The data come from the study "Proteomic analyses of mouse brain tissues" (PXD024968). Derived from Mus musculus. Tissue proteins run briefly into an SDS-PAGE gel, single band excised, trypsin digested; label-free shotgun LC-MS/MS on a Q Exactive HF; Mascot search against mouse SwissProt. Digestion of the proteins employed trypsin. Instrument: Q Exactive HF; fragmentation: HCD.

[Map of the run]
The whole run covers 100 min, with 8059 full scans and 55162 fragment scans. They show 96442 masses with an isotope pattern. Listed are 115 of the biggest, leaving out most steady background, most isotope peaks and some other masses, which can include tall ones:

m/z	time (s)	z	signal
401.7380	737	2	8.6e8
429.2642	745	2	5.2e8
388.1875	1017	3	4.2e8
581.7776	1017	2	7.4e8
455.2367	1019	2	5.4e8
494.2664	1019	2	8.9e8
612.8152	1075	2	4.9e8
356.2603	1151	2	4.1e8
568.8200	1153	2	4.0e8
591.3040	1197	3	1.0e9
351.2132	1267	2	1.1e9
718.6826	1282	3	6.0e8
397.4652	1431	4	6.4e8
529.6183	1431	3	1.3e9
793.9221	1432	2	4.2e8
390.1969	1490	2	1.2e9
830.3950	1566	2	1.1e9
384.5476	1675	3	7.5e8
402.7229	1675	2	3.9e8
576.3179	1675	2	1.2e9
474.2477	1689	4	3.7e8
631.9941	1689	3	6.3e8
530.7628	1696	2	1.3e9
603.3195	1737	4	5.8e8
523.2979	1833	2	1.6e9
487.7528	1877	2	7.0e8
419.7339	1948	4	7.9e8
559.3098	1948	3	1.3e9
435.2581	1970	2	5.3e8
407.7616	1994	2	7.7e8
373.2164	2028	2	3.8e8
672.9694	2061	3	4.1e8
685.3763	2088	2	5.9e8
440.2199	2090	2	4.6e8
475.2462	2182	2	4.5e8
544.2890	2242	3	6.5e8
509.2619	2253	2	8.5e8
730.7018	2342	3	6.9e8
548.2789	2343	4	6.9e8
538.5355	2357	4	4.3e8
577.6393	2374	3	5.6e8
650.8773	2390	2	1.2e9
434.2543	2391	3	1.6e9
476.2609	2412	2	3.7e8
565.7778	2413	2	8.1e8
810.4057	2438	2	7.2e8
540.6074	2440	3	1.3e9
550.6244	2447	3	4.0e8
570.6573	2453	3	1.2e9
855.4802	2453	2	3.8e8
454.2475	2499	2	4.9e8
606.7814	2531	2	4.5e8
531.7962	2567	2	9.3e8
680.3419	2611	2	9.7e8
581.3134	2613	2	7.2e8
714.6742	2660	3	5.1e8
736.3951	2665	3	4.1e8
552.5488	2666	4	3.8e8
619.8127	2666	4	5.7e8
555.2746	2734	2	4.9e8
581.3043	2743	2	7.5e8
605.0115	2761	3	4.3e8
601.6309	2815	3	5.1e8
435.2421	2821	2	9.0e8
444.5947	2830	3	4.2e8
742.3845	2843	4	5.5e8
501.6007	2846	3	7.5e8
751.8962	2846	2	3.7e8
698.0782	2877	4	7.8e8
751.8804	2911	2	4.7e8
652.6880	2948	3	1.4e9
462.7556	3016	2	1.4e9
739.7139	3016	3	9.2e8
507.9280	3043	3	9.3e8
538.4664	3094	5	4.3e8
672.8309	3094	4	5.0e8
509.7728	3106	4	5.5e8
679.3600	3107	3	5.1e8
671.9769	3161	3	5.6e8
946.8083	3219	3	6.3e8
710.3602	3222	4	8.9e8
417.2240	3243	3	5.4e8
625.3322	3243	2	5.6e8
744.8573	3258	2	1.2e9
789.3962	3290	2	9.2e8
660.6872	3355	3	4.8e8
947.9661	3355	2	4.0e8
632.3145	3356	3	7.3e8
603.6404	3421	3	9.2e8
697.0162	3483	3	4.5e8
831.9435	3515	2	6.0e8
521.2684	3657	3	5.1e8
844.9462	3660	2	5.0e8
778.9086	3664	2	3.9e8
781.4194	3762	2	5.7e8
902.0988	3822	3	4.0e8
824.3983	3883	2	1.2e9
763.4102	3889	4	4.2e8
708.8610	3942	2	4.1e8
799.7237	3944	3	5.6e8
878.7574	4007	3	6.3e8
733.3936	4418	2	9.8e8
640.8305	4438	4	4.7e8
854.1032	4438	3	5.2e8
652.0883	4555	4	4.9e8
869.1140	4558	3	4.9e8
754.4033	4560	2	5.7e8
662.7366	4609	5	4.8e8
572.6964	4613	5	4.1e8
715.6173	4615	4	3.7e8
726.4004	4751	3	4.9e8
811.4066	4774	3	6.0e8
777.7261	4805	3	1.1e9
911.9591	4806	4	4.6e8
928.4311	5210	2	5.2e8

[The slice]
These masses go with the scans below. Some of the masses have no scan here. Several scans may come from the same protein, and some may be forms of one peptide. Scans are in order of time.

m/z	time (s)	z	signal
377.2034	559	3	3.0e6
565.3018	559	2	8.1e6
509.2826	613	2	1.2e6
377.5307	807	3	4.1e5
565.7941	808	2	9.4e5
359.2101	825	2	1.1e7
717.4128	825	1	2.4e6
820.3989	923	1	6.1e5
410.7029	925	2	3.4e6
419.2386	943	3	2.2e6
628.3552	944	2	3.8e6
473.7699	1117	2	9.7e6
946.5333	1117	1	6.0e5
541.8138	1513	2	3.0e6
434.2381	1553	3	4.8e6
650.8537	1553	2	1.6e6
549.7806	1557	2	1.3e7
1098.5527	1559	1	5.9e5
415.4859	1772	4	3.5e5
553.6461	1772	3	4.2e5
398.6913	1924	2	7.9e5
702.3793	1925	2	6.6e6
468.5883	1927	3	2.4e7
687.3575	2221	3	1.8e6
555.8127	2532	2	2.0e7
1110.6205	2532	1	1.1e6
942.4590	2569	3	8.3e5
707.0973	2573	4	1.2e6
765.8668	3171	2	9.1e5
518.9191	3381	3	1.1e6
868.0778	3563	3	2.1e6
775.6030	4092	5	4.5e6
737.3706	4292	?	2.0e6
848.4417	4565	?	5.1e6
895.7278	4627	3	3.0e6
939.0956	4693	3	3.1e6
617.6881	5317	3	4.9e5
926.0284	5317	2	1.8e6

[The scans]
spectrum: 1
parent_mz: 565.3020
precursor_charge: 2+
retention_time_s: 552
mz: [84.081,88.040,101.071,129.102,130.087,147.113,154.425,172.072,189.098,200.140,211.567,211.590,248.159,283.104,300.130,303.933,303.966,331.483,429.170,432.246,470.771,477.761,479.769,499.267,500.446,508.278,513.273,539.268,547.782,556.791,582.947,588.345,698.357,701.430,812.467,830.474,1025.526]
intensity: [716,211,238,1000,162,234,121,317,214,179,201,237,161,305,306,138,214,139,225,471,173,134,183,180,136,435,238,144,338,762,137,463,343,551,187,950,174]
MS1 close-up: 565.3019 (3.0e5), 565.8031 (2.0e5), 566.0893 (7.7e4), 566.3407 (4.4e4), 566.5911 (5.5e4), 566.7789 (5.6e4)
Best hit: NGQEIRPSTK (0.99)
Matched peaks: K-NH3 immonium = 84.081 | Q immonium = 101.071 | y1-H2O+ = 129.102 | y1-NH3+ = 130.087 | y1+ = 147.113 | b2+ = 172.072 | y2+ = 248.159 | b3-NH3+ = 283.104 | b3+ = 300.130 | b4+ = 429.170 | y4+ = 432.246 | y8++ = 479.769 | y9++ = 508.278 | prec-NH3++ = 556.791 | y5+ = 588.345 | b6+ = 698.357 | y6+ = 701.430 | y7-H2O+ = 812.467 | y7+ = 830.474

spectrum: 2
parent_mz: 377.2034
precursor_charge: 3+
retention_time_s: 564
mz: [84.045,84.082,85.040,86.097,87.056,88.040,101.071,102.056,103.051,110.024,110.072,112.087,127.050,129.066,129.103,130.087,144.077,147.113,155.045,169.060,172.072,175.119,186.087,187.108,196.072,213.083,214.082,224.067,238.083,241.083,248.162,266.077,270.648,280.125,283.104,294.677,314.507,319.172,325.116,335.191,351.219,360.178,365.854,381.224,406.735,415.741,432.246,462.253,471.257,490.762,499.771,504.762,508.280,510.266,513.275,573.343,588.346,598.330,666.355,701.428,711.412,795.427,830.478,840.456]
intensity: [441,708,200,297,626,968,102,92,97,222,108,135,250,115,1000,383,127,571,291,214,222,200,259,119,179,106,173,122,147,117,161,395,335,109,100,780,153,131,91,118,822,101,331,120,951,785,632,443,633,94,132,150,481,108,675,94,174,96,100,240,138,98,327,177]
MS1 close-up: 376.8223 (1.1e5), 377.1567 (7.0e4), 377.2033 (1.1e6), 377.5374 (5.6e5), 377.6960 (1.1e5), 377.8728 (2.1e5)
Same neutral mass as scan 1, in a different charge state and at about the same time. Shared peaks include scan 1's b2+, y1+, y2+, y4+, y5+, y6+, y7+ and y9++.
Best hit: NGQEIRPSTK (0.99)
Matched peaks: E-H2O immonium = 84.045 | K-NH3 immonium = 84.082 | L/I immonium = 86.097 | a1+ = 87.056 | Q immonium = 101.071 | E immonium = 102.056 | R-NH3 immonium = 112.087 | y1-H2O+ = 129.103 | y1-NH3+ = 130.087 | a2+ = 144.077 | y1+ = 147.113 | b2-NH3+ = 155.045 | b2+ = 172.072 | GQ internal = 186.087 | y2+ = 248.162 | b3-NH3+ = 283.104 | y5++ = 294.677 | y3+ = 335.191 | y6++ = 351.219 | y7-H2O++ = 406.735 | y7++ = 415.741 | y4+ = 432.246 | y8-NH3++ = 471.257 | y9-NH3++ = 499.771 | y9++ = 508.280 | y5+ = 588.346 | y6+ = 701.428 | y7+ = 830.478

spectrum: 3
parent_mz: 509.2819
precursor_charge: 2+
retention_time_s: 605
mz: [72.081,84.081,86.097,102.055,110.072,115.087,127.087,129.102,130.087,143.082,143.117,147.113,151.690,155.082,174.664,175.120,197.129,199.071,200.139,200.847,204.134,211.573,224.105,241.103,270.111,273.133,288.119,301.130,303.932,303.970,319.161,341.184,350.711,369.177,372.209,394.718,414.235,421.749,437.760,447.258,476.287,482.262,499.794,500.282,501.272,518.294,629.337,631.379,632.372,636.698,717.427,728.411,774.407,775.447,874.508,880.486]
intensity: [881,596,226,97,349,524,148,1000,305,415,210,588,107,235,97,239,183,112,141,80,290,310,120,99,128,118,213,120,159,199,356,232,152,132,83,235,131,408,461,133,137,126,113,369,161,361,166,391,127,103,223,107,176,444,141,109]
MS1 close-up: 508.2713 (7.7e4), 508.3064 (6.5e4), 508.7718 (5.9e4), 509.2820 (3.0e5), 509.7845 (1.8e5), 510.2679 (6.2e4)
Best hit: ESAVIAKDGK (0.99)
Matched peaks: V immonium = 72.081 | K-NH3 immonium = 84.081 | L/I immonium = 86.097 | a1+ = 102.055 | y1-H2O+ = 129.102 | y1-NH3+ = 130.087 | y1+ = 147.113 | b2-H2O+ = 199.071 | y2+ = 204.134 | b3-H2O+ = 270.111 | b3+ = 288.119 | y3+ = 319.161 | b4-H2O+ = 369.177 | y4+ = 447.258 | b5-H2O+ = 482.262 | prec-H2O++ = 500.282 | y5-NH3+ = 501.272 | y5+ = 518.294 | y6+ = 631.379

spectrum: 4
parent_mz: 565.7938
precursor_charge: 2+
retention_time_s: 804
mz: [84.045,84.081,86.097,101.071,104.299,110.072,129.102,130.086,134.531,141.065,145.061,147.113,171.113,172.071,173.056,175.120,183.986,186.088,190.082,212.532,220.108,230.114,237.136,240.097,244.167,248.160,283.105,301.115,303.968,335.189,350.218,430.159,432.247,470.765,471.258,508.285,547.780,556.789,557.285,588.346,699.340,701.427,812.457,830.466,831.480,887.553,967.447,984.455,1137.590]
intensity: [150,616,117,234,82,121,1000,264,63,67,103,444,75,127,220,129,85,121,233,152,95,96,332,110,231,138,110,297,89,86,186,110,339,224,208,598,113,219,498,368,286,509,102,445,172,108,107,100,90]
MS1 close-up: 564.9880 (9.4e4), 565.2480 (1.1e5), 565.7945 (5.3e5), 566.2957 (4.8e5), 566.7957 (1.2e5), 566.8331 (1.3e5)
Compared with scan 1, this peptide measures about 0.98 Da heavier. Recurring here: that scan's y1+, y2+, y4+, y5+, y6+, y7+ and y9++. Shifted by that mass: scan 1's b2+ to 173.056, b3+ to 301.115, b4+ to 430.159, b6+ to 699.340.
Best hit: N[Deamidated]GQEIRPSTK (0.99)
Matched peaks: E-H2O immonium = 84.045 | K-NH3 immonium = 84.081 | L/I immonium = 86.097 | Q immonium = 101.071 | y1-H2O+ = 129.102 | y1-NH3+ = 130.086 | a2+ = 145.061 | y1+ = 147.113 | b2+ = 173.056 | GQ internal = 186.088 | y2+ = 248.160 | b3-H2O+ = 283.105 | b3+ = 301.115 | y3+ = 335.189 | b4+ = 430.159 | y4+ = 432.247 | y8-H2O++ = 470.765 | y8-NH3++ = 471.258 | y9++ = 508.285 | prec-H2O++ = 556.789 | prec-NH3++ = 557.285 | y5+ = 588.346 | b6+ = 699.340 | y6+ = 701.427 | y7-H2O+ = 812.457 | y7+ = 830.466 | b9-NH3+ = 967.447 | b9+ = 984.455

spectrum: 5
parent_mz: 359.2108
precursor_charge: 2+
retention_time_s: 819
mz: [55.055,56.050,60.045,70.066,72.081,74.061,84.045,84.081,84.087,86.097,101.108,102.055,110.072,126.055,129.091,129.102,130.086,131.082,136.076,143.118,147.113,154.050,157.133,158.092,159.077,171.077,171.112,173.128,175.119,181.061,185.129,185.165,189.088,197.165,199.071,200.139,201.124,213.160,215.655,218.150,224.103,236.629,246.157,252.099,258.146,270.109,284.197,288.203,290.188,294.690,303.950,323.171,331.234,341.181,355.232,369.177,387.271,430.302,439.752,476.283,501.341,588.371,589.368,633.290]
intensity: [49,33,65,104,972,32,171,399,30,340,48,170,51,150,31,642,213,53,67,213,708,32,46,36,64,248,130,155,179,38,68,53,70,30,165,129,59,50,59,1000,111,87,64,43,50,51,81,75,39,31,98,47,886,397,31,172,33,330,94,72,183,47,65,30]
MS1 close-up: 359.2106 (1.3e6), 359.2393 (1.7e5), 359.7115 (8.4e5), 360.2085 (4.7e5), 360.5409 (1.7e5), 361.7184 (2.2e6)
Relative to scan 3, this peptide measures about 300.14 Da lighter. Shared peaks include scan 3's y1+. Moved by the same mass: scan 3's y5+ to 218.150 (y2+ here), y6+ to 331.234 (y3+ here).
Best hit: ESAVIAK (0.99)
Matched peaks: S immonium = 60.045 | V immonium = 72.081 | E-H2O immonium = 84.045 | K-NH3 immonium = 84.081 | L/I immonium = 86.097 | K immonium = 101.108 | a1+ = 102.055 | y1-H2O+ = 129.102 | y1-NH3+ = 130.086 | SA-CO internal = 131.082 | AV-CO internal = 143.118 | y1+ = 147.113 | IA-CO internal = 157.133 | SA internal = 159.077 | AV internal = 171.112 | IA internal = 185.129 | VI-CO internal = 185.165 | a2+ = 189.088 | b2-H2O+ = 199.071 | y2-H2O+ = 200.139 | y2-NH3+ = 201.124 | VI internal = 213.160 | y4++ = 215.655 | y2+ = 218.150 | SAV internal = 258.146 | b3-H2O+ = 270.109 | AVI internal = 284.197 | y6++ = 294.690 | y3+ = 331.234 | AVIA internal = 355.232 | b4-H2O+ = 369.177 | y4+ = 430.302 | y5+ = 501.341 | y6+ = 588.371

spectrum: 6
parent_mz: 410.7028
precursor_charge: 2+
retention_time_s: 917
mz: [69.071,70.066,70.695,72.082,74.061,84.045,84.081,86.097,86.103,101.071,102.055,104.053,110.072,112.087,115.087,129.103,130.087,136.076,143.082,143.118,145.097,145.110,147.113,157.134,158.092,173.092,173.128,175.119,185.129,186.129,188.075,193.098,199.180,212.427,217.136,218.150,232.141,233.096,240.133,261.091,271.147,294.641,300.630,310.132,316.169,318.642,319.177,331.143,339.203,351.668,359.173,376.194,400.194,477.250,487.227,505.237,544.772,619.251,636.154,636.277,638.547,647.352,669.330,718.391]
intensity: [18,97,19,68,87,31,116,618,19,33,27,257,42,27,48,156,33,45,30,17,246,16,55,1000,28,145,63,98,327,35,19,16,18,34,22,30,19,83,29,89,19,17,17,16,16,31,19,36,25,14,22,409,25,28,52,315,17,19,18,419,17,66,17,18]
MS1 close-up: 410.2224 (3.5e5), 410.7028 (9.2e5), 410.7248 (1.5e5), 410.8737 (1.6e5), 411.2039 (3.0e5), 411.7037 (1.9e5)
Best hit: AIMEGSGR (0.99)
Matched peaks: E-H2O immonium = 84.045 | L/I immonium = 86.097 | E immonium = 102.055 | M immonium = 104.053 | R-NH3 immonium = 112.087 | a2+ = 157.134 | y1-NH3+ = 158.092 | y1+ = 175.119 | b2+ = 185.129 | y2+ = 232.141 | ME-CO internal = 233.096 | ME internal = 261.091 | y6-NH3++ = 310.132 | b3+ = 316.169 | y6++ = 318.642 | y4+ = 376.194 | y5-H2O+ = 487.227 | y5+ = 505.237 | y6-NH3+ = 619.251 | y6+ = 636.277

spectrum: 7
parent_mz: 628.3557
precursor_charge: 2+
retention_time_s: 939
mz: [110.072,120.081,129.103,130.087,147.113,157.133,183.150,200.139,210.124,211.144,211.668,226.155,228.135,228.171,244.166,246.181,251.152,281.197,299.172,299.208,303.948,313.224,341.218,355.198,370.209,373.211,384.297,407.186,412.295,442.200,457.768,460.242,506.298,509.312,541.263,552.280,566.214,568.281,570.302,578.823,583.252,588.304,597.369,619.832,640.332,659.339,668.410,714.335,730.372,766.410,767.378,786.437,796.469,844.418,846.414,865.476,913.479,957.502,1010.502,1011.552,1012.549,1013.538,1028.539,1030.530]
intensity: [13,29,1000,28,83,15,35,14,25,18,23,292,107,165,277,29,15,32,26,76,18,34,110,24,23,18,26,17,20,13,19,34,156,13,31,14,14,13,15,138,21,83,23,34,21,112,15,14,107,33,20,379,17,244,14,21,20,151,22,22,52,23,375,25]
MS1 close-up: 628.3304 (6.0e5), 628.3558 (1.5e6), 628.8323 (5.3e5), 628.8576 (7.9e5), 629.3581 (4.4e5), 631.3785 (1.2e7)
Best hit: VKAINAAGASEPK (0.99)
Matched peaks: y1-H2O+ = 129.103 | y1-NH3+ = 130.087 | y1+ = 147.113 | KA internal = 200.139 | b2-NH3+ = 211.144 | y2-H2O+ = 226.155 | IN internal = 228.135 | b2+ = 228.171 | y2+ = 244.166 | b3-H2O+ = 281.197 | AIN internal = 299.172 | b3+ = 299.208 | KAI internal = 313.224 | y3-H2O+ = 355.198 | AINA internal = 370.209 | y3+ = 373.211 | a4+ = 384.297 | b4+ = 412.295 | y4+ = 460.242 | b5-NH3+ = 509.312 | y12-NH3++ = 570.302 | y12++ = 578.823 | y6+ = 588.304 | b6+ = 597.369 | y7+ = 659.339 | b7+ = 668.410 | y8+ = 730.372 | b9+ = 796.469 | y9+ = 844.418 | y10+ = 957.502 | b11+ = 1012.549 | y11+ = 1028.539

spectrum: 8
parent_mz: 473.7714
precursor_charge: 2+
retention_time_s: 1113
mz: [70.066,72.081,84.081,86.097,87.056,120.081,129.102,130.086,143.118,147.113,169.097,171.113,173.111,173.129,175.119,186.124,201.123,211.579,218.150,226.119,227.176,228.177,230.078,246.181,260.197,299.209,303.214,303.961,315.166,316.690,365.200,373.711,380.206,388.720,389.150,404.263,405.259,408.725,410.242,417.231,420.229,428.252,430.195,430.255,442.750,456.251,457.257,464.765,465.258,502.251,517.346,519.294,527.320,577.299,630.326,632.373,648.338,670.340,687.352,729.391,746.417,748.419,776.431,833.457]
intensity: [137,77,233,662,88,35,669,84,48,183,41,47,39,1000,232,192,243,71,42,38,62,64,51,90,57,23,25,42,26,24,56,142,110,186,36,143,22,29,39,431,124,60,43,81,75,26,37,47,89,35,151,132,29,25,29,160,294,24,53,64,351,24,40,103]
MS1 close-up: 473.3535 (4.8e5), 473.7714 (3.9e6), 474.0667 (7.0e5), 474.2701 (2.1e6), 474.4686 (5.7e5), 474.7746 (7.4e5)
Best hit: LGKEVC[Carbamidomethyl]LK (0.99)
Matched peaks: V immonium = 72.081 | K-NH3 immonium = 84.081 | L/I immonium = 86.097 | y1-H2O+ = 129.102 | y1-NH3+ = 130.086 | a2+ = 143.118 | y1+ = 147.113 | b2+ = 171.113 | y2+ = 260.197 | b3+ = 299.209 | GKE internal = 315.166 | y6-NH3++ = 380.206 | y6++ = 388.720 | EVC[Carbamidomethyl] internal = 389.150 | b4-H2O+ = 410.242 | y7++ = 417.231 | y3+ = 420.229 | b4+ = 428.252 | prec-H2O++ = 464.765 | prec-NH3++ = 465.258 | y4+ = 519.294 | b5+ = 527.320 | y5-H2O+ = 630.326 | y5+ = 648.338 | b6+ = 687.352 | y6+ = 776.431 | y7+ = 833.457

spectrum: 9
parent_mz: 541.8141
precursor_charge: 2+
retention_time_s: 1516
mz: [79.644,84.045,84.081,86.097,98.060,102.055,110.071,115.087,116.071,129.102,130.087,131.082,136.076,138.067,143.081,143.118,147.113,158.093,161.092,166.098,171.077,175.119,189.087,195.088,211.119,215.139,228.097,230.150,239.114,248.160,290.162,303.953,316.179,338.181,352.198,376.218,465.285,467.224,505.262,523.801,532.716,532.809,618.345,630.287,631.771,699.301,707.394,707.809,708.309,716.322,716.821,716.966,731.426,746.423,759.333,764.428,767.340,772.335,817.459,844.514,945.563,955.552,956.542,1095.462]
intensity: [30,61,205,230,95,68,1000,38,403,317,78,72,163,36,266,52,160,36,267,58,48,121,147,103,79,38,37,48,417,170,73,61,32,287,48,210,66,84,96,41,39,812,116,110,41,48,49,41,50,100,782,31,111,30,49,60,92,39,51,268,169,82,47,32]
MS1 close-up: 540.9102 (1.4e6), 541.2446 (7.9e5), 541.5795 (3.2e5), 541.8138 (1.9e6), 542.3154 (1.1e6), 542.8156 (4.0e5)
Best hit: HTLIIEGATK (0.99)
Matched peaks: E-H2O immonium = 84.045 | K-NH3 immonium = 84.081 | L/I immonium = 86.097 | E immonium = 102.055 | H immonium = 110.071 | y1-H2O+ = 129.102 | y1-NH3+ = 130.087 | y1+ = 147.113 | a2+ = 211.119 | TL internal = 215.139 | y2-H2O+ = 230.150 | b2+ = 239.114 | y2+ = 248.160 | b3+ = 352.198 | y4+ = 376.218 | b4+ = 465.285 | y5+ = 505.262 | prec-H2O++ = 532.809 | y6+ = 618.345 | y7+ = 731.426 | b7-H2O+ = 746.423 | b7+ = 764.428 | b8-H2O+ = 817.459 | y8+ = 844.514 | y9+ = 945.563

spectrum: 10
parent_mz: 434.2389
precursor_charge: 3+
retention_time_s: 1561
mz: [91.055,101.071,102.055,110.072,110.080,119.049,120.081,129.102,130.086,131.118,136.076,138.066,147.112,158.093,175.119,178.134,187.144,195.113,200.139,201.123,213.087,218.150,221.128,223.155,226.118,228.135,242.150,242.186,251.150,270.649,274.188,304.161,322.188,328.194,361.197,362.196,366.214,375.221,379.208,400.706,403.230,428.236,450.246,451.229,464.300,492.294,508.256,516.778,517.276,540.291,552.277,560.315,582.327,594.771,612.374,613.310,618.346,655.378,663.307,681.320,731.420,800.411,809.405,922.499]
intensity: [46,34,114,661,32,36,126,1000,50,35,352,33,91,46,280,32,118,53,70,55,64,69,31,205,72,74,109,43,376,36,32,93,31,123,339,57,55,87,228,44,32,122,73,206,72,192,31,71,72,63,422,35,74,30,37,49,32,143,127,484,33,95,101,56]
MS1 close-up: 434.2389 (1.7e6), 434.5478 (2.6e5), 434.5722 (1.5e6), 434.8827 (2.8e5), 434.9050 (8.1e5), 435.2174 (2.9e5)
Best hit: HLQLKETFER (0.99)
Matched peaks: Q immonium = 101.071 | E immonium = 102.055 | H immonium = 110.072 | F immonium = 120.081 | y1-NH3+ = 158.093 | y1+ = 175.119 | a2+ = 223.155 | y3++ = 226.118 | LQ internal = 242.150 | LK internal = 242.186 | b2+ = 251.150 | y2+ = 304.161 | b3-H2O+ = 361.197 | b6-H2O++ = 366.214 | b6++ = 375.221 | b3+ = 379.208 | prec-H2O+++ = 428.236 | y3+ = 451.229 | a4+ = 464.300 | b4+ = 492.294 | y8-H2O++ = 516.778 | y8-H2O++ M+1 = 517.276 | y4+ = 552.277 | y9++ = 582.327 | y5-H2O+ = 663.307 | y5+ = 681.320 | b6-H2O+ = 731.420 | y7+ = 922.499

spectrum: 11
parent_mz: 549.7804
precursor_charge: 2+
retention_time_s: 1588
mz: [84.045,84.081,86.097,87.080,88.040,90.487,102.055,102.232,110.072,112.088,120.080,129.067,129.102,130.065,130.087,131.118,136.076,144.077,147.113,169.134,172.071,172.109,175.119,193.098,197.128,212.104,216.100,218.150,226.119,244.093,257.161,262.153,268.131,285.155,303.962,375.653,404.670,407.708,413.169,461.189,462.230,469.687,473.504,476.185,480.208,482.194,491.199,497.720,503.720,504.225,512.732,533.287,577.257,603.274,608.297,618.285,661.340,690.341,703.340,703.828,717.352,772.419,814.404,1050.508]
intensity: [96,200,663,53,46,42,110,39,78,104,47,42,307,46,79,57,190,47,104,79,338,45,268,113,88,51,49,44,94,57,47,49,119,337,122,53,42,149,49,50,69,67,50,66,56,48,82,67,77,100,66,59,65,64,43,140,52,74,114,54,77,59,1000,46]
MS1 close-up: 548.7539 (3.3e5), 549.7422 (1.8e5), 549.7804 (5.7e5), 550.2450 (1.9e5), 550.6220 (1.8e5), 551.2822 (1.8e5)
Best hit: NGLPVQEGER (0.99)
Matched peaks: E-H2O immonium = 84.045 | L/I immonium = 86.097 | E immonium = 102.055 | R-NH3 immonium = 112.088 | a2+ = 144.077 | PV-CO internal = 169.134 | b2+ = 172.071 | y1+ = 175.119 | PV internal = 197.128 | a3+ = 257.161 | b3-NH3+ = 268.131 | b3+ = 285.155 | y7++ = 407.708 | y5+ = 618.285 | y6+ = 717.352 | y7+ = 814.404

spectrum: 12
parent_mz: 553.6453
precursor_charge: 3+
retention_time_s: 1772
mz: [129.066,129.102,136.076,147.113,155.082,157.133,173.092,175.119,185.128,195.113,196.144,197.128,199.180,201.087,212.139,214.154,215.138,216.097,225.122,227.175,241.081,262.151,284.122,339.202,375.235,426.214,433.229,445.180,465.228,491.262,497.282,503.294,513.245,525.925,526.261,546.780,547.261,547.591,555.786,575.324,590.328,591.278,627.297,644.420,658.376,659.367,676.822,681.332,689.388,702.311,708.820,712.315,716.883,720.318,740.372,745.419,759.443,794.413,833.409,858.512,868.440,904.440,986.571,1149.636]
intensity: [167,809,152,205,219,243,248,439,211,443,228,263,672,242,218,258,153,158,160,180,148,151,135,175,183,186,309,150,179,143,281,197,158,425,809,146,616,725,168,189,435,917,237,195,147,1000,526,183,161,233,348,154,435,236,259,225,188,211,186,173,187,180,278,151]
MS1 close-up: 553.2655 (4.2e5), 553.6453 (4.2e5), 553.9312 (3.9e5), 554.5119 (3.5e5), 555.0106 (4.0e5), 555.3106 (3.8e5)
Best hit: ILDPAYQVDKGGKVR (0.99)
Matched peaks: Y immonium = 136.076 | y1+ = 175.119 | a2+ = 199.180 | b2+ = 227.175 | DPA internal = 284.122 | y10++ = 575.324 | y6+ = 644.420 | y12++ = 659.367 | y13++ = 716.883 | y7+ = 759.443 | y8+ = 858.512 | y9+ = 986.571 | y10+ = 1149.636

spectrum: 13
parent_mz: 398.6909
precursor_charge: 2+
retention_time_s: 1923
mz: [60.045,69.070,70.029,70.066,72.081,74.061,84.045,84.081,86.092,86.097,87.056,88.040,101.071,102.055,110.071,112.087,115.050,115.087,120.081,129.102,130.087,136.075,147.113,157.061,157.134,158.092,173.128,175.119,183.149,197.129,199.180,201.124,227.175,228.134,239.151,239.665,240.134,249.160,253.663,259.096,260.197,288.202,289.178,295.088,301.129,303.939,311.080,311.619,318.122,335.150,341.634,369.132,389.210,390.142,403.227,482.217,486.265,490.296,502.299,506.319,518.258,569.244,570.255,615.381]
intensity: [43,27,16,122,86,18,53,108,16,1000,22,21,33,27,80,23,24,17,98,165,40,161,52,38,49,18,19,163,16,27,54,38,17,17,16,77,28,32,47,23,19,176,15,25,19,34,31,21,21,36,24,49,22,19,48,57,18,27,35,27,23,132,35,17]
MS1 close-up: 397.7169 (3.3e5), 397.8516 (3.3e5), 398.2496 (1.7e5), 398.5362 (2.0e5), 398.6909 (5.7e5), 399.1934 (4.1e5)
Best hit: GGLSFC[Carbamidomethyl]R (0.99)
Matched peaks: S immonium = 60.045 | L/I immonium = 86.097 | a2+ = 87.056 | R-NH3 immonium = 112.087 | b2+ = 115.050 | F immonium = 120.081 | y1-NH3+ = 158.092 | LS-CO internal = 173.128 | y1+ = 175.119 | LS internal = 201.124 | b3+ = 228.134 | y2-NH3+ = 318.122 | y2+ = 335.150 | y3+ = 482.217 | y4+ = 569.244

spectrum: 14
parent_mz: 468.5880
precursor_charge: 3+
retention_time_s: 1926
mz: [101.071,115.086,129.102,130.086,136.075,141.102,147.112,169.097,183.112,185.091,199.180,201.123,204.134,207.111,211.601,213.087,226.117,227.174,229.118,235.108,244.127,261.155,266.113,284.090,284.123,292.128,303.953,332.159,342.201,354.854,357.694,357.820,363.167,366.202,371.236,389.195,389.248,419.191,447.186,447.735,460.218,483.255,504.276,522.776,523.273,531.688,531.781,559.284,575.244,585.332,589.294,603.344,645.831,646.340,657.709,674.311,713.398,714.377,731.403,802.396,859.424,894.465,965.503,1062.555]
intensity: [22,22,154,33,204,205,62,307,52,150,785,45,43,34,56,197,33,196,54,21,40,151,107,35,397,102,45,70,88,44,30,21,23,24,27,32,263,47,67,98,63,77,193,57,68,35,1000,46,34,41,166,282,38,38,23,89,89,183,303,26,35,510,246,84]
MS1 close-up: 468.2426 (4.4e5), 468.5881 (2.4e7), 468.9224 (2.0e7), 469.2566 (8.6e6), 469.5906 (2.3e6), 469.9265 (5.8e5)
Compared with scan 12, the neutral mass is about 255.17 Da lighter. The peaks in common include that scan's b2+. Moved by the same mass: scan 12's y6+ to 389.248 (y4+ here), y7+ to 504.276 (y5+ here), y8+ to 603.344 (y6+ here), y9+ to 731.403 (y7+ here), y10+ to 894.465 (y8+ here).
Best hit: ILDPAYQVDKGGK (0.99)
Matched peaks: Q immonium = 101.071 | y1-H2O+ = 129.102 | y1-NH3+ = 130.086 | Y immonium = 136.075 | PA-CO internal = 141.102 | y1+ = 147.112 | PA internal = 169.097 | DP-CO internal = 185.091 | a2+ = 199.180 | LD-CO internal = 201.123 | y2+ = 204.134 | AY-CO internal = 207.111 | DP internal = 213.087 | b2+ = 227.174 | LD internal = 229.118 | AY internal = 235.108 | y3-NH3+ = 244.127 | y3+ = 261.155 | DPA internal = 284.123 | YQ internal = 292.128 | PAY internal = 332.159 | b3+ = 342.201 | y10+++ = 354.854 | y7-NH3++ = 357.694 | AYQ internal = 363.167 | y7++ = 366.202 | y4-H2O+ = 371.236 | y4+ = 389.248 | DPAY internal = 447.186 | y8++ = 447.735 | PAYQ internal = 460.218 | y9++ = 483.255 | y5+ = 504.276 | y10-H2O++ = 522.776 | y10-NH3++ = 523.273 | y10++ = 531.781 | PAYQV internal = 559.284 | y6-H2O+ = 585.332 | y11++ = 589.294 | y6+ = 603.344 | y12++ = 645.831 | PAYQVD internal = 674.311 | y7-H2O+ = 713.398 | y7-NH3+ = 714.377 | y7+ = 731.403 | y8+ = 894.465 | y9+ = 965.503 | y10+ = 1062.555

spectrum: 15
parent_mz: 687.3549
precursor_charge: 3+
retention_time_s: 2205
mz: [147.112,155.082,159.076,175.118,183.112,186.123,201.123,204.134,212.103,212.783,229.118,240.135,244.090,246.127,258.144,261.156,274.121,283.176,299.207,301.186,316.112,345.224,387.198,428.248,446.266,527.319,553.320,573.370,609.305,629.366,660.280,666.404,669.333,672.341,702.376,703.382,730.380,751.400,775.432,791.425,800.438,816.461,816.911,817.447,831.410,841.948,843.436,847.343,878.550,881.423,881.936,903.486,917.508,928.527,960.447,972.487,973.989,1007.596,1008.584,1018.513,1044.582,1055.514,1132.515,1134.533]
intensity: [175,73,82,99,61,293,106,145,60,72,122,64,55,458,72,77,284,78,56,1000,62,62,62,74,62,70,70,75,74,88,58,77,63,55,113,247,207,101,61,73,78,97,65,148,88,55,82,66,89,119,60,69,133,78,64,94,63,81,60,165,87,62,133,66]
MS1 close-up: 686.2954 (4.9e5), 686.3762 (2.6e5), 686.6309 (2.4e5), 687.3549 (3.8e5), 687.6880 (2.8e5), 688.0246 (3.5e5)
Relative to scan 8, this peptide measures about 1113.51 Da heavier. Recurring here: that scan's b3+, b4+, b5+ and y1+. Moved by the same mass, divided by the ion's charge: scan 8's y7++ to 973.989 (y17++ here).
Best hit: LGKEVC[Carbamidomethyl]LKC[Carbamidomethyl]EISENVPGK (0.99)
Matched peaks: y1+ = 147.112 | y2-H2O+ = 186.123 | y2+ = 204.134 | y3-H2O+ = 283.176 | b3+ = 299.207 | y3+ = 301.186 | b4+ = 428.248 | b5+ = 527.319 | b10++ = 609.305 | b6-H2O+ = 669.333 | y7+ = 730.380 | b7+ = 800.438 | y14++ = 816.911 | y15++ = 881.423 | b8+ = 928.527 | y9+ = 972.487 | y17++ = 973.989 | y10+ = 1132.515
Another precursor seems to contribute: NDQDQDTITGLR [z=2] - y1+ = 175.118 | y3+ = 345.224 | y7+ = 775.432 | y8+ = 903.486 | y9+ = 1018.513

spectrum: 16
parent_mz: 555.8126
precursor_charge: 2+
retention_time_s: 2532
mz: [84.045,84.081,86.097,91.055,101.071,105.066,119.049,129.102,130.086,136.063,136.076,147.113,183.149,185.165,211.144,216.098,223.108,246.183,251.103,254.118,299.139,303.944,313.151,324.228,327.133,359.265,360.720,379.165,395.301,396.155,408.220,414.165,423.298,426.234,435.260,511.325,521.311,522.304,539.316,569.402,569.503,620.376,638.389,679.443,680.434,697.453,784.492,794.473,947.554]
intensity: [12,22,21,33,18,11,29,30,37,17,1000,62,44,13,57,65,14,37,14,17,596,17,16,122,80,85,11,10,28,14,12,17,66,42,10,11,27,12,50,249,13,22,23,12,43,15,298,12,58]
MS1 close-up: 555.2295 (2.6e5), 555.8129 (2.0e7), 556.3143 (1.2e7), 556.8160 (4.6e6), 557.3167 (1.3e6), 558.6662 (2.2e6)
Best hit: YYSQPILVK (0.99)
Matched peaks: Q-NH3 immonium = 84.045 | K-NH3 immonium = 84.081 | L/I immonium = 86.097 | Q immonium = 101.071 | y1-H2O+ = 129.102 | y1-NH3+ = 130.086 | Y immonium = 136.076 | y1+ = 147.113 | PI-CO internal = 183.149 | PI internal = 211.144 | SQ internal = 216.098 | YS-CO internal = 223.108 | y2+ = 246.183 | YS internal = 251.103 | a2+ = 299.139 | SQP internal = 313.151 | PIL internal = 324.228 | b2+ = 327.133 | y3+ = 359.265 | b3-H2O+ = 396.155 | b3+ = 414.165 | PILV internal = 423.298 | SQPI internal = 426.234 | y5+ = 569.402 | y6-NH3+ = 680.434 | y6+ = 697.453 | y7+ = 784.492 | y8+ = 947.554

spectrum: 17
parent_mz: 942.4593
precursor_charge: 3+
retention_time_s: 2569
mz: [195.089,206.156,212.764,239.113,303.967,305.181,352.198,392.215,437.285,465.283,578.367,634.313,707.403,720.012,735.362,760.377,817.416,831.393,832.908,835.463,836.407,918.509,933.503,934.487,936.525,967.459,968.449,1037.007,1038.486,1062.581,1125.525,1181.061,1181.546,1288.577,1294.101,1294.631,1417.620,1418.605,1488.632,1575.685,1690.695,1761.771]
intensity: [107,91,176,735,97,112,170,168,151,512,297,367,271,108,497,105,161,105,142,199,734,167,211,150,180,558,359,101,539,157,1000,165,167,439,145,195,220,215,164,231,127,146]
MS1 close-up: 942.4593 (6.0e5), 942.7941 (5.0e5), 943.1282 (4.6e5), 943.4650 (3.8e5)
Compared with scan 9, this peptide measures about 1742.74 Da heavier. Recurring here: scan 9's b2+, b3+ and b4+.
Best hit: HTLIIEGATKADSAEYSAMTTGGQSSAK (0.99)
Matched peaks: b2+ = 239.113 | y3+ = 305.181 | b3+ = 352.198 | y4+ = 392.215 | a4+ = 437.285 | b4+ = 465.283 | b5+ = 578.367 | y7+ = 634.313 | b6+ = 707.403 | y8+ = 735.362 | b15-H2O++ = 760.377 | b8+ = 835.463 | y9+ = 836.407 | b9-H2O+ = 918.509 | b9+ = 936.525 | y10+ = 967.459 | b20-H2O++ = 1037.007 | y11+ = 1038.486 | y12+ = 1125.525 | y24++ = 1181.061 | y13+ = 1288.577 | y14+ = 1417.620 | y16+ = 1575.685 | y17+ = 1690.695 | y18+ = 1761.771

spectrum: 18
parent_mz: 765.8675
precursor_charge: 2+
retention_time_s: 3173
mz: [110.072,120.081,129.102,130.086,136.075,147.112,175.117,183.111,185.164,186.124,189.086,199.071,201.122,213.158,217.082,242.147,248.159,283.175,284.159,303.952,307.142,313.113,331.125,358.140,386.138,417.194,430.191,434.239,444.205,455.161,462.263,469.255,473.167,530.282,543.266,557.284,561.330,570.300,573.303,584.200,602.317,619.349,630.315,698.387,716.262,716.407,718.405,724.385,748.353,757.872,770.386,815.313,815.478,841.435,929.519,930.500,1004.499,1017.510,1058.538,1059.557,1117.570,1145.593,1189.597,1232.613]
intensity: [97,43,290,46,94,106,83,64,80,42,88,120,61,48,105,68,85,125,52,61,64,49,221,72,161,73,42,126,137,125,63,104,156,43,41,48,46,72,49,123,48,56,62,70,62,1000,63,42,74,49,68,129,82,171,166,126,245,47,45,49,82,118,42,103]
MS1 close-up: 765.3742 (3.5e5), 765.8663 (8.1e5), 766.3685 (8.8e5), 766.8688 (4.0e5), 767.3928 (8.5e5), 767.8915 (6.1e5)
Best hit: C[Pyro-carbamidomethyl]EISENVPGKWTK (0.70)
Matched peaks: y1-H2O+ = 129.102 | y1-NH3+ = 130.086 | y1+ = 147.112 | IS-H2O internal = 183.111 | GK internal = 186.124 | SE-CO internal = 189.086 | SE-H2O internal = 199.071 | IS internal = 201.122 | SE internal = 217.082 | y2+ = 248.159 | PGK internal = 283.175 | SEN-H2O internal = 313.113 | SEN internal = 331.125 | a3+ = 358.140 | b3+ = 386.138 | SENV internal = 430.191 | y3+ = 434.239 | ISEN internal = 444.205 | b4-H2O+ = 455.161 | PGKW internal = 469.255 | b4+ = 473.167 | PGKWT internal = 570.300 | y10++ = 573.303 | b5-H2O+ = 584.200 | y5+ = 619.349 | y6-H2O+ = 698.387 | b6+ = 716.262 | y6+ = 716.407 | b7+ = 815.313 | y7+ = 815.478 | y8+ = 929.519 | y10+ = 1145.593

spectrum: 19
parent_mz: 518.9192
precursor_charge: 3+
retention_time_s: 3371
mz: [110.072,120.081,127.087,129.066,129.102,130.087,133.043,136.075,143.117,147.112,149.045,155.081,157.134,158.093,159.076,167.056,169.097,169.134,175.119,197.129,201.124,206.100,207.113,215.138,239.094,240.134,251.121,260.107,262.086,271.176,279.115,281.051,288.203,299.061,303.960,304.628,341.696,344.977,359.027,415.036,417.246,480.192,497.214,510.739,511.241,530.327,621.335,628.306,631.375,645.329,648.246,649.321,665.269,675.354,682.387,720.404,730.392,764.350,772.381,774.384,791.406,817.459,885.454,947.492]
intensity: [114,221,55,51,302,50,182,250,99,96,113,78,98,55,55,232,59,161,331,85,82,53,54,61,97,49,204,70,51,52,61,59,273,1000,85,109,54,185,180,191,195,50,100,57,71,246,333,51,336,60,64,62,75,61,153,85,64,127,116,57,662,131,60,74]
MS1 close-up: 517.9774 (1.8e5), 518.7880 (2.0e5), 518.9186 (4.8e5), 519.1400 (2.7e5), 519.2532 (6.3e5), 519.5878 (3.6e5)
Best hit: MFSNQGVC[Carbamidomethyl]TLEIR (0.99)
Matched peaks: F immonium = 120.081 | C(cam) immonium = 133.043 | y1-NH3+ = 158.093 | y1+ = 175.119 | a2+ = 251.121 | y2-NH3+ = 271.176 | b2+ = 279.115 | y2+ = 288.203 | y3+ = 417.246 | b4+ = 480.192 | y4+ = 530.327 | y5+ = 631.375 | b6-NH3+ = 648.246 | b6+ = 665.269 | b7+ = 764.350 | y6-NH3+ = 774.384 | y6+ = 791.406 | y8+ = 947.492

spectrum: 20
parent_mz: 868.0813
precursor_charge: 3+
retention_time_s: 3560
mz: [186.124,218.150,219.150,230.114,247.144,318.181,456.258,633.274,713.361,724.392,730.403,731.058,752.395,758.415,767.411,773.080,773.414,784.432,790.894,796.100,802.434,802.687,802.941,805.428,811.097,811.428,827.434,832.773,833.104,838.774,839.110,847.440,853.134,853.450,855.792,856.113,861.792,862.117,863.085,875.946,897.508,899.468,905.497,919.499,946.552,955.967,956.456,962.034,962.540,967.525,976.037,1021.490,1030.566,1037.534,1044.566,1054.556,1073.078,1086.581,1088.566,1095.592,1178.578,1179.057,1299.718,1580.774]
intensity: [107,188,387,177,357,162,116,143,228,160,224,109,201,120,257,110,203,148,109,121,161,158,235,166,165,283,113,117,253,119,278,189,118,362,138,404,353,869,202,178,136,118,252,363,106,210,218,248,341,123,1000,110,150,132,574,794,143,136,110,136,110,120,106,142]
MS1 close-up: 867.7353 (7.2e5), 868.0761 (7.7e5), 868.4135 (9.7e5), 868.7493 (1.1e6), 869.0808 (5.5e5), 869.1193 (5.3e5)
Best hit: VFAENMC[Carbamidomethyl]GLSEDATMTKESAVIAK (0.90)
Matched peaks: y2+ = 218.150 | a2+ = 219.150 | b2+ = 247.144 | b3+ = 318.181 | y15++ = 790.894 | y16++ = 847.440 | y17++ = 875.946 | y9+ = 946.552 | y18++ = 955.967 | y19++ = 1021.490 | y15+ = 1580.774

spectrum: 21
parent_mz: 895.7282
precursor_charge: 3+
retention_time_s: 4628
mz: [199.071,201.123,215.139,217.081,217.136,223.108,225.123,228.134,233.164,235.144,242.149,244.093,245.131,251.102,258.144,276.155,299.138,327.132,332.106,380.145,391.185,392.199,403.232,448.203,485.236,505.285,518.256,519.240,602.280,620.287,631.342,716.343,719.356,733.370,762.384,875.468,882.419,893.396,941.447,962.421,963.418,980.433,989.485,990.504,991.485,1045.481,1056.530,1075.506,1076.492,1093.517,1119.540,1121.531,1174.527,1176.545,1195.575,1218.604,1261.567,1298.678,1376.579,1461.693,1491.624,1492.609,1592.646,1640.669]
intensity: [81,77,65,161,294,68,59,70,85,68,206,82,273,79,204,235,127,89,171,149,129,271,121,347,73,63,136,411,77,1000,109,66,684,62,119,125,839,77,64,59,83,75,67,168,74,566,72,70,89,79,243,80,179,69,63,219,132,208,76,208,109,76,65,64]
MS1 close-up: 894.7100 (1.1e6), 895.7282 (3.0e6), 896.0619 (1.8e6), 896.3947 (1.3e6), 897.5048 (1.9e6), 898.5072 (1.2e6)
Best hit: IMFINNC[Carbamidomethyl]SLTDDSEYYVTAGDEK (0.99)
Matched peaks: TD-H2O internal = 199.071 | SL internal = 201.123 | LT internal = 215.139 | TD internal = 217.081 | a2+ = 217.136 | IN internal = 228.134 | AGD internal = 244.093 | b2+ = 245.131 | y2-H2O+ = 258.144 | y2+ = 276.155 | YY-CO internal = 299.138 | YY internal = 327.132 | TDD internal = 332.106 | SEY internal = 380.145 | y3+ = 391.185 | b3+ = 392.199 | y4+ = 448.203 | b4+ = 505.285 | y5+ = 519.240 | y6-H2O+ = 602.280 | y6+ = 620.287 | b6-NH3+ = 716.343 | y7+ = 719.356 | b6+ = 733.370 | y8+ = 882.419 | b7+ = 893.396 | b8-H2O+ = 962.421 | b8-NH3+ = 963.418 | b8+ = 980.433 | y9+ = 1045.481 | b9-H2O+ = 1075.506 | b9-NH3+ = 1076.492 | b9+ = 1093.517 | y10+ = 1174.527 | b10-H2O+ = 1176.545 | y11+ = 1261.567 | y12+ = 1376.579 | y13+ = 1491.624 | y14+ = 1592.646 | b14+ = 1640.669

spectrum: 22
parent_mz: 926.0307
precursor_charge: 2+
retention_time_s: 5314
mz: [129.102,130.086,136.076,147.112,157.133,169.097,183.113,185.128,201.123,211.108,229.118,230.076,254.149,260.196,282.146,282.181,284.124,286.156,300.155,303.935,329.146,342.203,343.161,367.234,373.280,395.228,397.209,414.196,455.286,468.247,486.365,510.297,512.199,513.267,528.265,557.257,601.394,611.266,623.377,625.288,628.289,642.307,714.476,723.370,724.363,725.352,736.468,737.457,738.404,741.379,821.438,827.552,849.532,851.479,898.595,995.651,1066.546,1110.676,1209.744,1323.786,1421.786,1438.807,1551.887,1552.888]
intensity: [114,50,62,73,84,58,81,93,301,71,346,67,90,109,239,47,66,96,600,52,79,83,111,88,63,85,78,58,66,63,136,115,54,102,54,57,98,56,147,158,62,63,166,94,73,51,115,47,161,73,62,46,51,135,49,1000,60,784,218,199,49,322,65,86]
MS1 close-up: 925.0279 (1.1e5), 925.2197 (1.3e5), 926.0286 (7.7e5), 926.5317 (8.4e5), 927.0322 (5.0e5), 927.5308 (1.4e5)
Best hit: EVALDNVDPAILDLIIK (0.99)
Matched peaks: y1-H2O+ = 129.102 | y1-NH3+ = 130.086 | y1+ = 147.112 | AL-CO internal = 157.133 | PA internal = 169.097 | AL internal = 185.128 | a2+ = 201.123 | b2-H2O+ = 211.108 | b2+ = 229.118 | DN internal = 230.076 | y2+ = 260.196 | b3-H2O+ = 282.146 | PAI internal = 282.181 | DPA internal = 284.124 | b3+ = 300.155 | DNV internal = 329.146 | ILD internal = 342.203 | LDN internal = 343.161 | y3+ = 373.280 | b4-H2O+ = 395.228 | DPAI internal = 397.209 | ALDN internal = 414.196 | ILDL internal = 455.286 | y4+ = 486.365 | b5+ = 528.265 | y5+ = 601.394 | PAILDL internal = 623.377 | b6+ = 642.307 | y6+ = 714.476 | b7-H2O+ = 723.370 | b7+ = 741.379 | y7+ = 827.552 | y8+ = 898.595 | y9+ = 995.651 | y10+ = 1110.676 | y11+ = 1209.744 | y12+ = 1323.786 | y13-NH3+ = 1421.786 | y13+ = 1438.807 | y14+ = 1551.887 | y14+ M+1 = 1552.888

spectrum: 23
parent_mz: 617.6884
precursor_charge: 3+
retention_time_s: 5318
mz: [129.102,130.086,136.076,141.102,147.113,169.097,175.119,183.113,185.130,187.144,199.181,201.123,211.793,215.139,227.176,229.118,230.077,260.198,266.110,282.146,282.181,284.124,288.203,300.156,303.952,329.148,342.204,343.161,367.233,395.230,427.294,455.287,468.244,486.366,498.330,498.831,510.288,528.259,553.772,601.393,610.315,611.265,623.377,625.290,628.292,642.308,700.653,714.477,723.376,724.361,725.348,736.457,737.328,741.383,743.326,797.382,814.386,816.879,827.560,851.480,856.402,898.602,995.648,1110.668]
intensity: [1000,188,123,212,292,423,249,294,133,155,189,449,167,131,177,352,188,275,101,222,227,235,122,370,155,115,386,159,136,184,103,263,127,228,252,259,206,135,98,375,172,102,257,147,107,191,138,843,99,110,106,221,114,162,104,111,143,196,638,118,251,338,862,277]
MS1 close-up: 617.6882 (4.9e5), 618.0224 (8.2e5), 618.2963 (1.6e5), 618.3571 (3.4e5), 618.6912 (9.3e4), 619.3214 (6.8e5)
Same neutral mass as scan 22, at another charge and at about the same time. Recurring here: that scan's y2+, y4+, y5+, y6+, y7+, y8+, y9+ and y10+.
Best hit: EVALDNVDPAILDLIIK (0.99)
Matched peaks: y1-H2O+ = 129.102 | y1-NH3+ = 130.086 | PA-CO internal = 141.102 | y1+ = 147.113 | PA internal = 169.097 | AL internal = 185.130 | y3++ = 187.144 | IL-CO internal = 199.181 | a2+ = 201.123 | IL internal = 227.176 | b2+ = 229.118 | DN internal = 230.077 | y2+ = 260.198 | b3-H2O+ = 282.146 | PAI internal = 282.181 | DPA internal = 284.124 | b3+ = 300.156 | DNV internal = 329.148 | ILD internal = 342.204 | LDN internal = 343.161 | b4-H2O+ = 395.230 | ILDL internal = 455.287 | y4+ = 486.366 | y9++ = 498.330 | y9++ M+1 = 498.831 | b5+ = 528.259 | y5+ = 601.393 | PAILDL internal = 623.377 | b6-NH3+ = 625.290 | b6+ = 642.308 | y6+ = 714.477 | b7-H2O+ = 723.376 | b7-NH3+ = 724.361 | b7+ = 741.383 | y7+ = 827.560 | b8+ = 856.402 | y8+ = 898.602 | y9+ = 995.648 | y10+ = 1110.668

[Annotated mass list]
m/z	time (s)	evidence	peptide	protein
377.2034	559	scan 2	NGQEIRPSTK	Mybpc1
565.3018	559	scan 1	NGQEIRPSTK	Mybpc1
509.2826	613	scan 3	ESAVIAKDGK	Mybpc1
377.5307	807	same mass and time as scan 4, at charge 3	N[Deamidated]GQEIRPSTK	Mybpc1
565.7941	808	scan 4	N[Deamidated]GQEIRPSTK	Mybpc1
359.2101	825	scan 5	ESAVIAK	Mybpc1
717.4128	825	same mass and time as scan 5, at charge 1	ESAVIAK	Mybpc1
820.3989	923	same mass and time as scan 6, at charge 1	AIMEGSGR	Mybpc1
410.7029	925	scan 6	AIMEGSGR	Mybpc1
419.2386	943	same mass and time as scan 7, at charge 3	VKAINAAGASEPK	Mybpc1
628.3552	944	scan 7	VKAINAAGASEPK	Mybpc1
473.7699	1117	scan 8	LGKEVC[Carbamidomethyl]LK	Mybpc1
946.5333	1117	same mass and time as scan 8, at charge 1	LGKEVC[Carbamidomethyl]LK	Mybpc1
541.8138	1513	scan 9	HTLIIEGATK	Mybpc1
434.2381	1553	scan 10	HLQLKETFER	Mybpc1
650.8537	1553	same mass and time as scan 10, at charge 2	HLQLKETFER	Mybpc1
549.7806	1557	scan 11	NGLPVQEGER	Mybpc1
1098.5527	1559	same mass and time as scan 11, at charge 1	NGLPVQEGER	Mybpc1
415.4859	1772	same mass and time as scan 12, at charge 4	ILDPAYQVDKGGKVR	Mybpc1
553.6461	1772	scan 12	ILDPAYQVDKGGKVR	Mybpc1
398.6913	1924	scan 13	GGLSFC[Carbamidomethyl]R	Mybpc1
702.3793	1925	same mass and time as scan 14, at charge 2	ILDPAYQVDKGGK	Mybpc1
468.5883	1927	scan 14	ILDPAYQVDKGGK	Mybpc1
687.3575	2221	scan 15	LGKEVC[Carbamidomethyl]LKC[Carbamidomethyl]EISENVPGK	Mybpc1
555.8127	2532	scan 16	YYSQPILVK	Mybpc1
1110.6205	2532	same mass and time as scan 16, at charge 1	YYSQPILVK	Mybpc1
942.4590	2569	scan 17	HTLIIEGATKADSAEYSAMTTGGQSSAK	Mybpc1
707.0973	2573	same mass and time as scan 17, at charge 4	HTLIIEGATKADSAEYSAMTTGGQSSAK	Mybpc1
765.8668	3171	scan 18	C[Pyro-carbamidomethyl]EISENVPGKWTK (uncertain)	Mybpc1, if the peptide is right
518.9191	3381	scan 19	MFSNQGVC[Carbamidomethyl]TLEIR	Mybpc1
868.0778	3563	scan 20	VFAENMC[Carbamidomethyl]GLSEDATMTKESAVIAK	Mybpc1
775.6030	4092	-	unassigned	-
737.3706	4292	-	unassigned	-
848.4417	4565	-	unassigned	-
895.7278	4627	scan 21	IMFINNC[Carbamidomethyl]SLTDDSEYYVTAGDEK	Mybpc1
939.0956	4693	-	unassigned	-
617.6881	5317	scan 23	EVALDNVDPAILDLIIK	Klhl41
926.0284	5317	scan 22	EVALDNVDPAILDLIIK	Klhl41

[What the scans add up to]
- Scans 1, 2, 3, 4, 5, 6, 7, 8, 9, 10, 11, 12, 13, 14, 15, 16, 17, 19, 20 and 21: 18 peptides of Myosin-binding protein C, slow-type (Mybpc1, A0A571BEN1). These scans cover residues 96-105, 244-258, 275-284, 295-317, 385-412, 433-450, 454-463, 552-559, 779-800, 974-1000, 1064-1076 and 1107-1113 of its 1139 residues. Scan 18 may belong here too.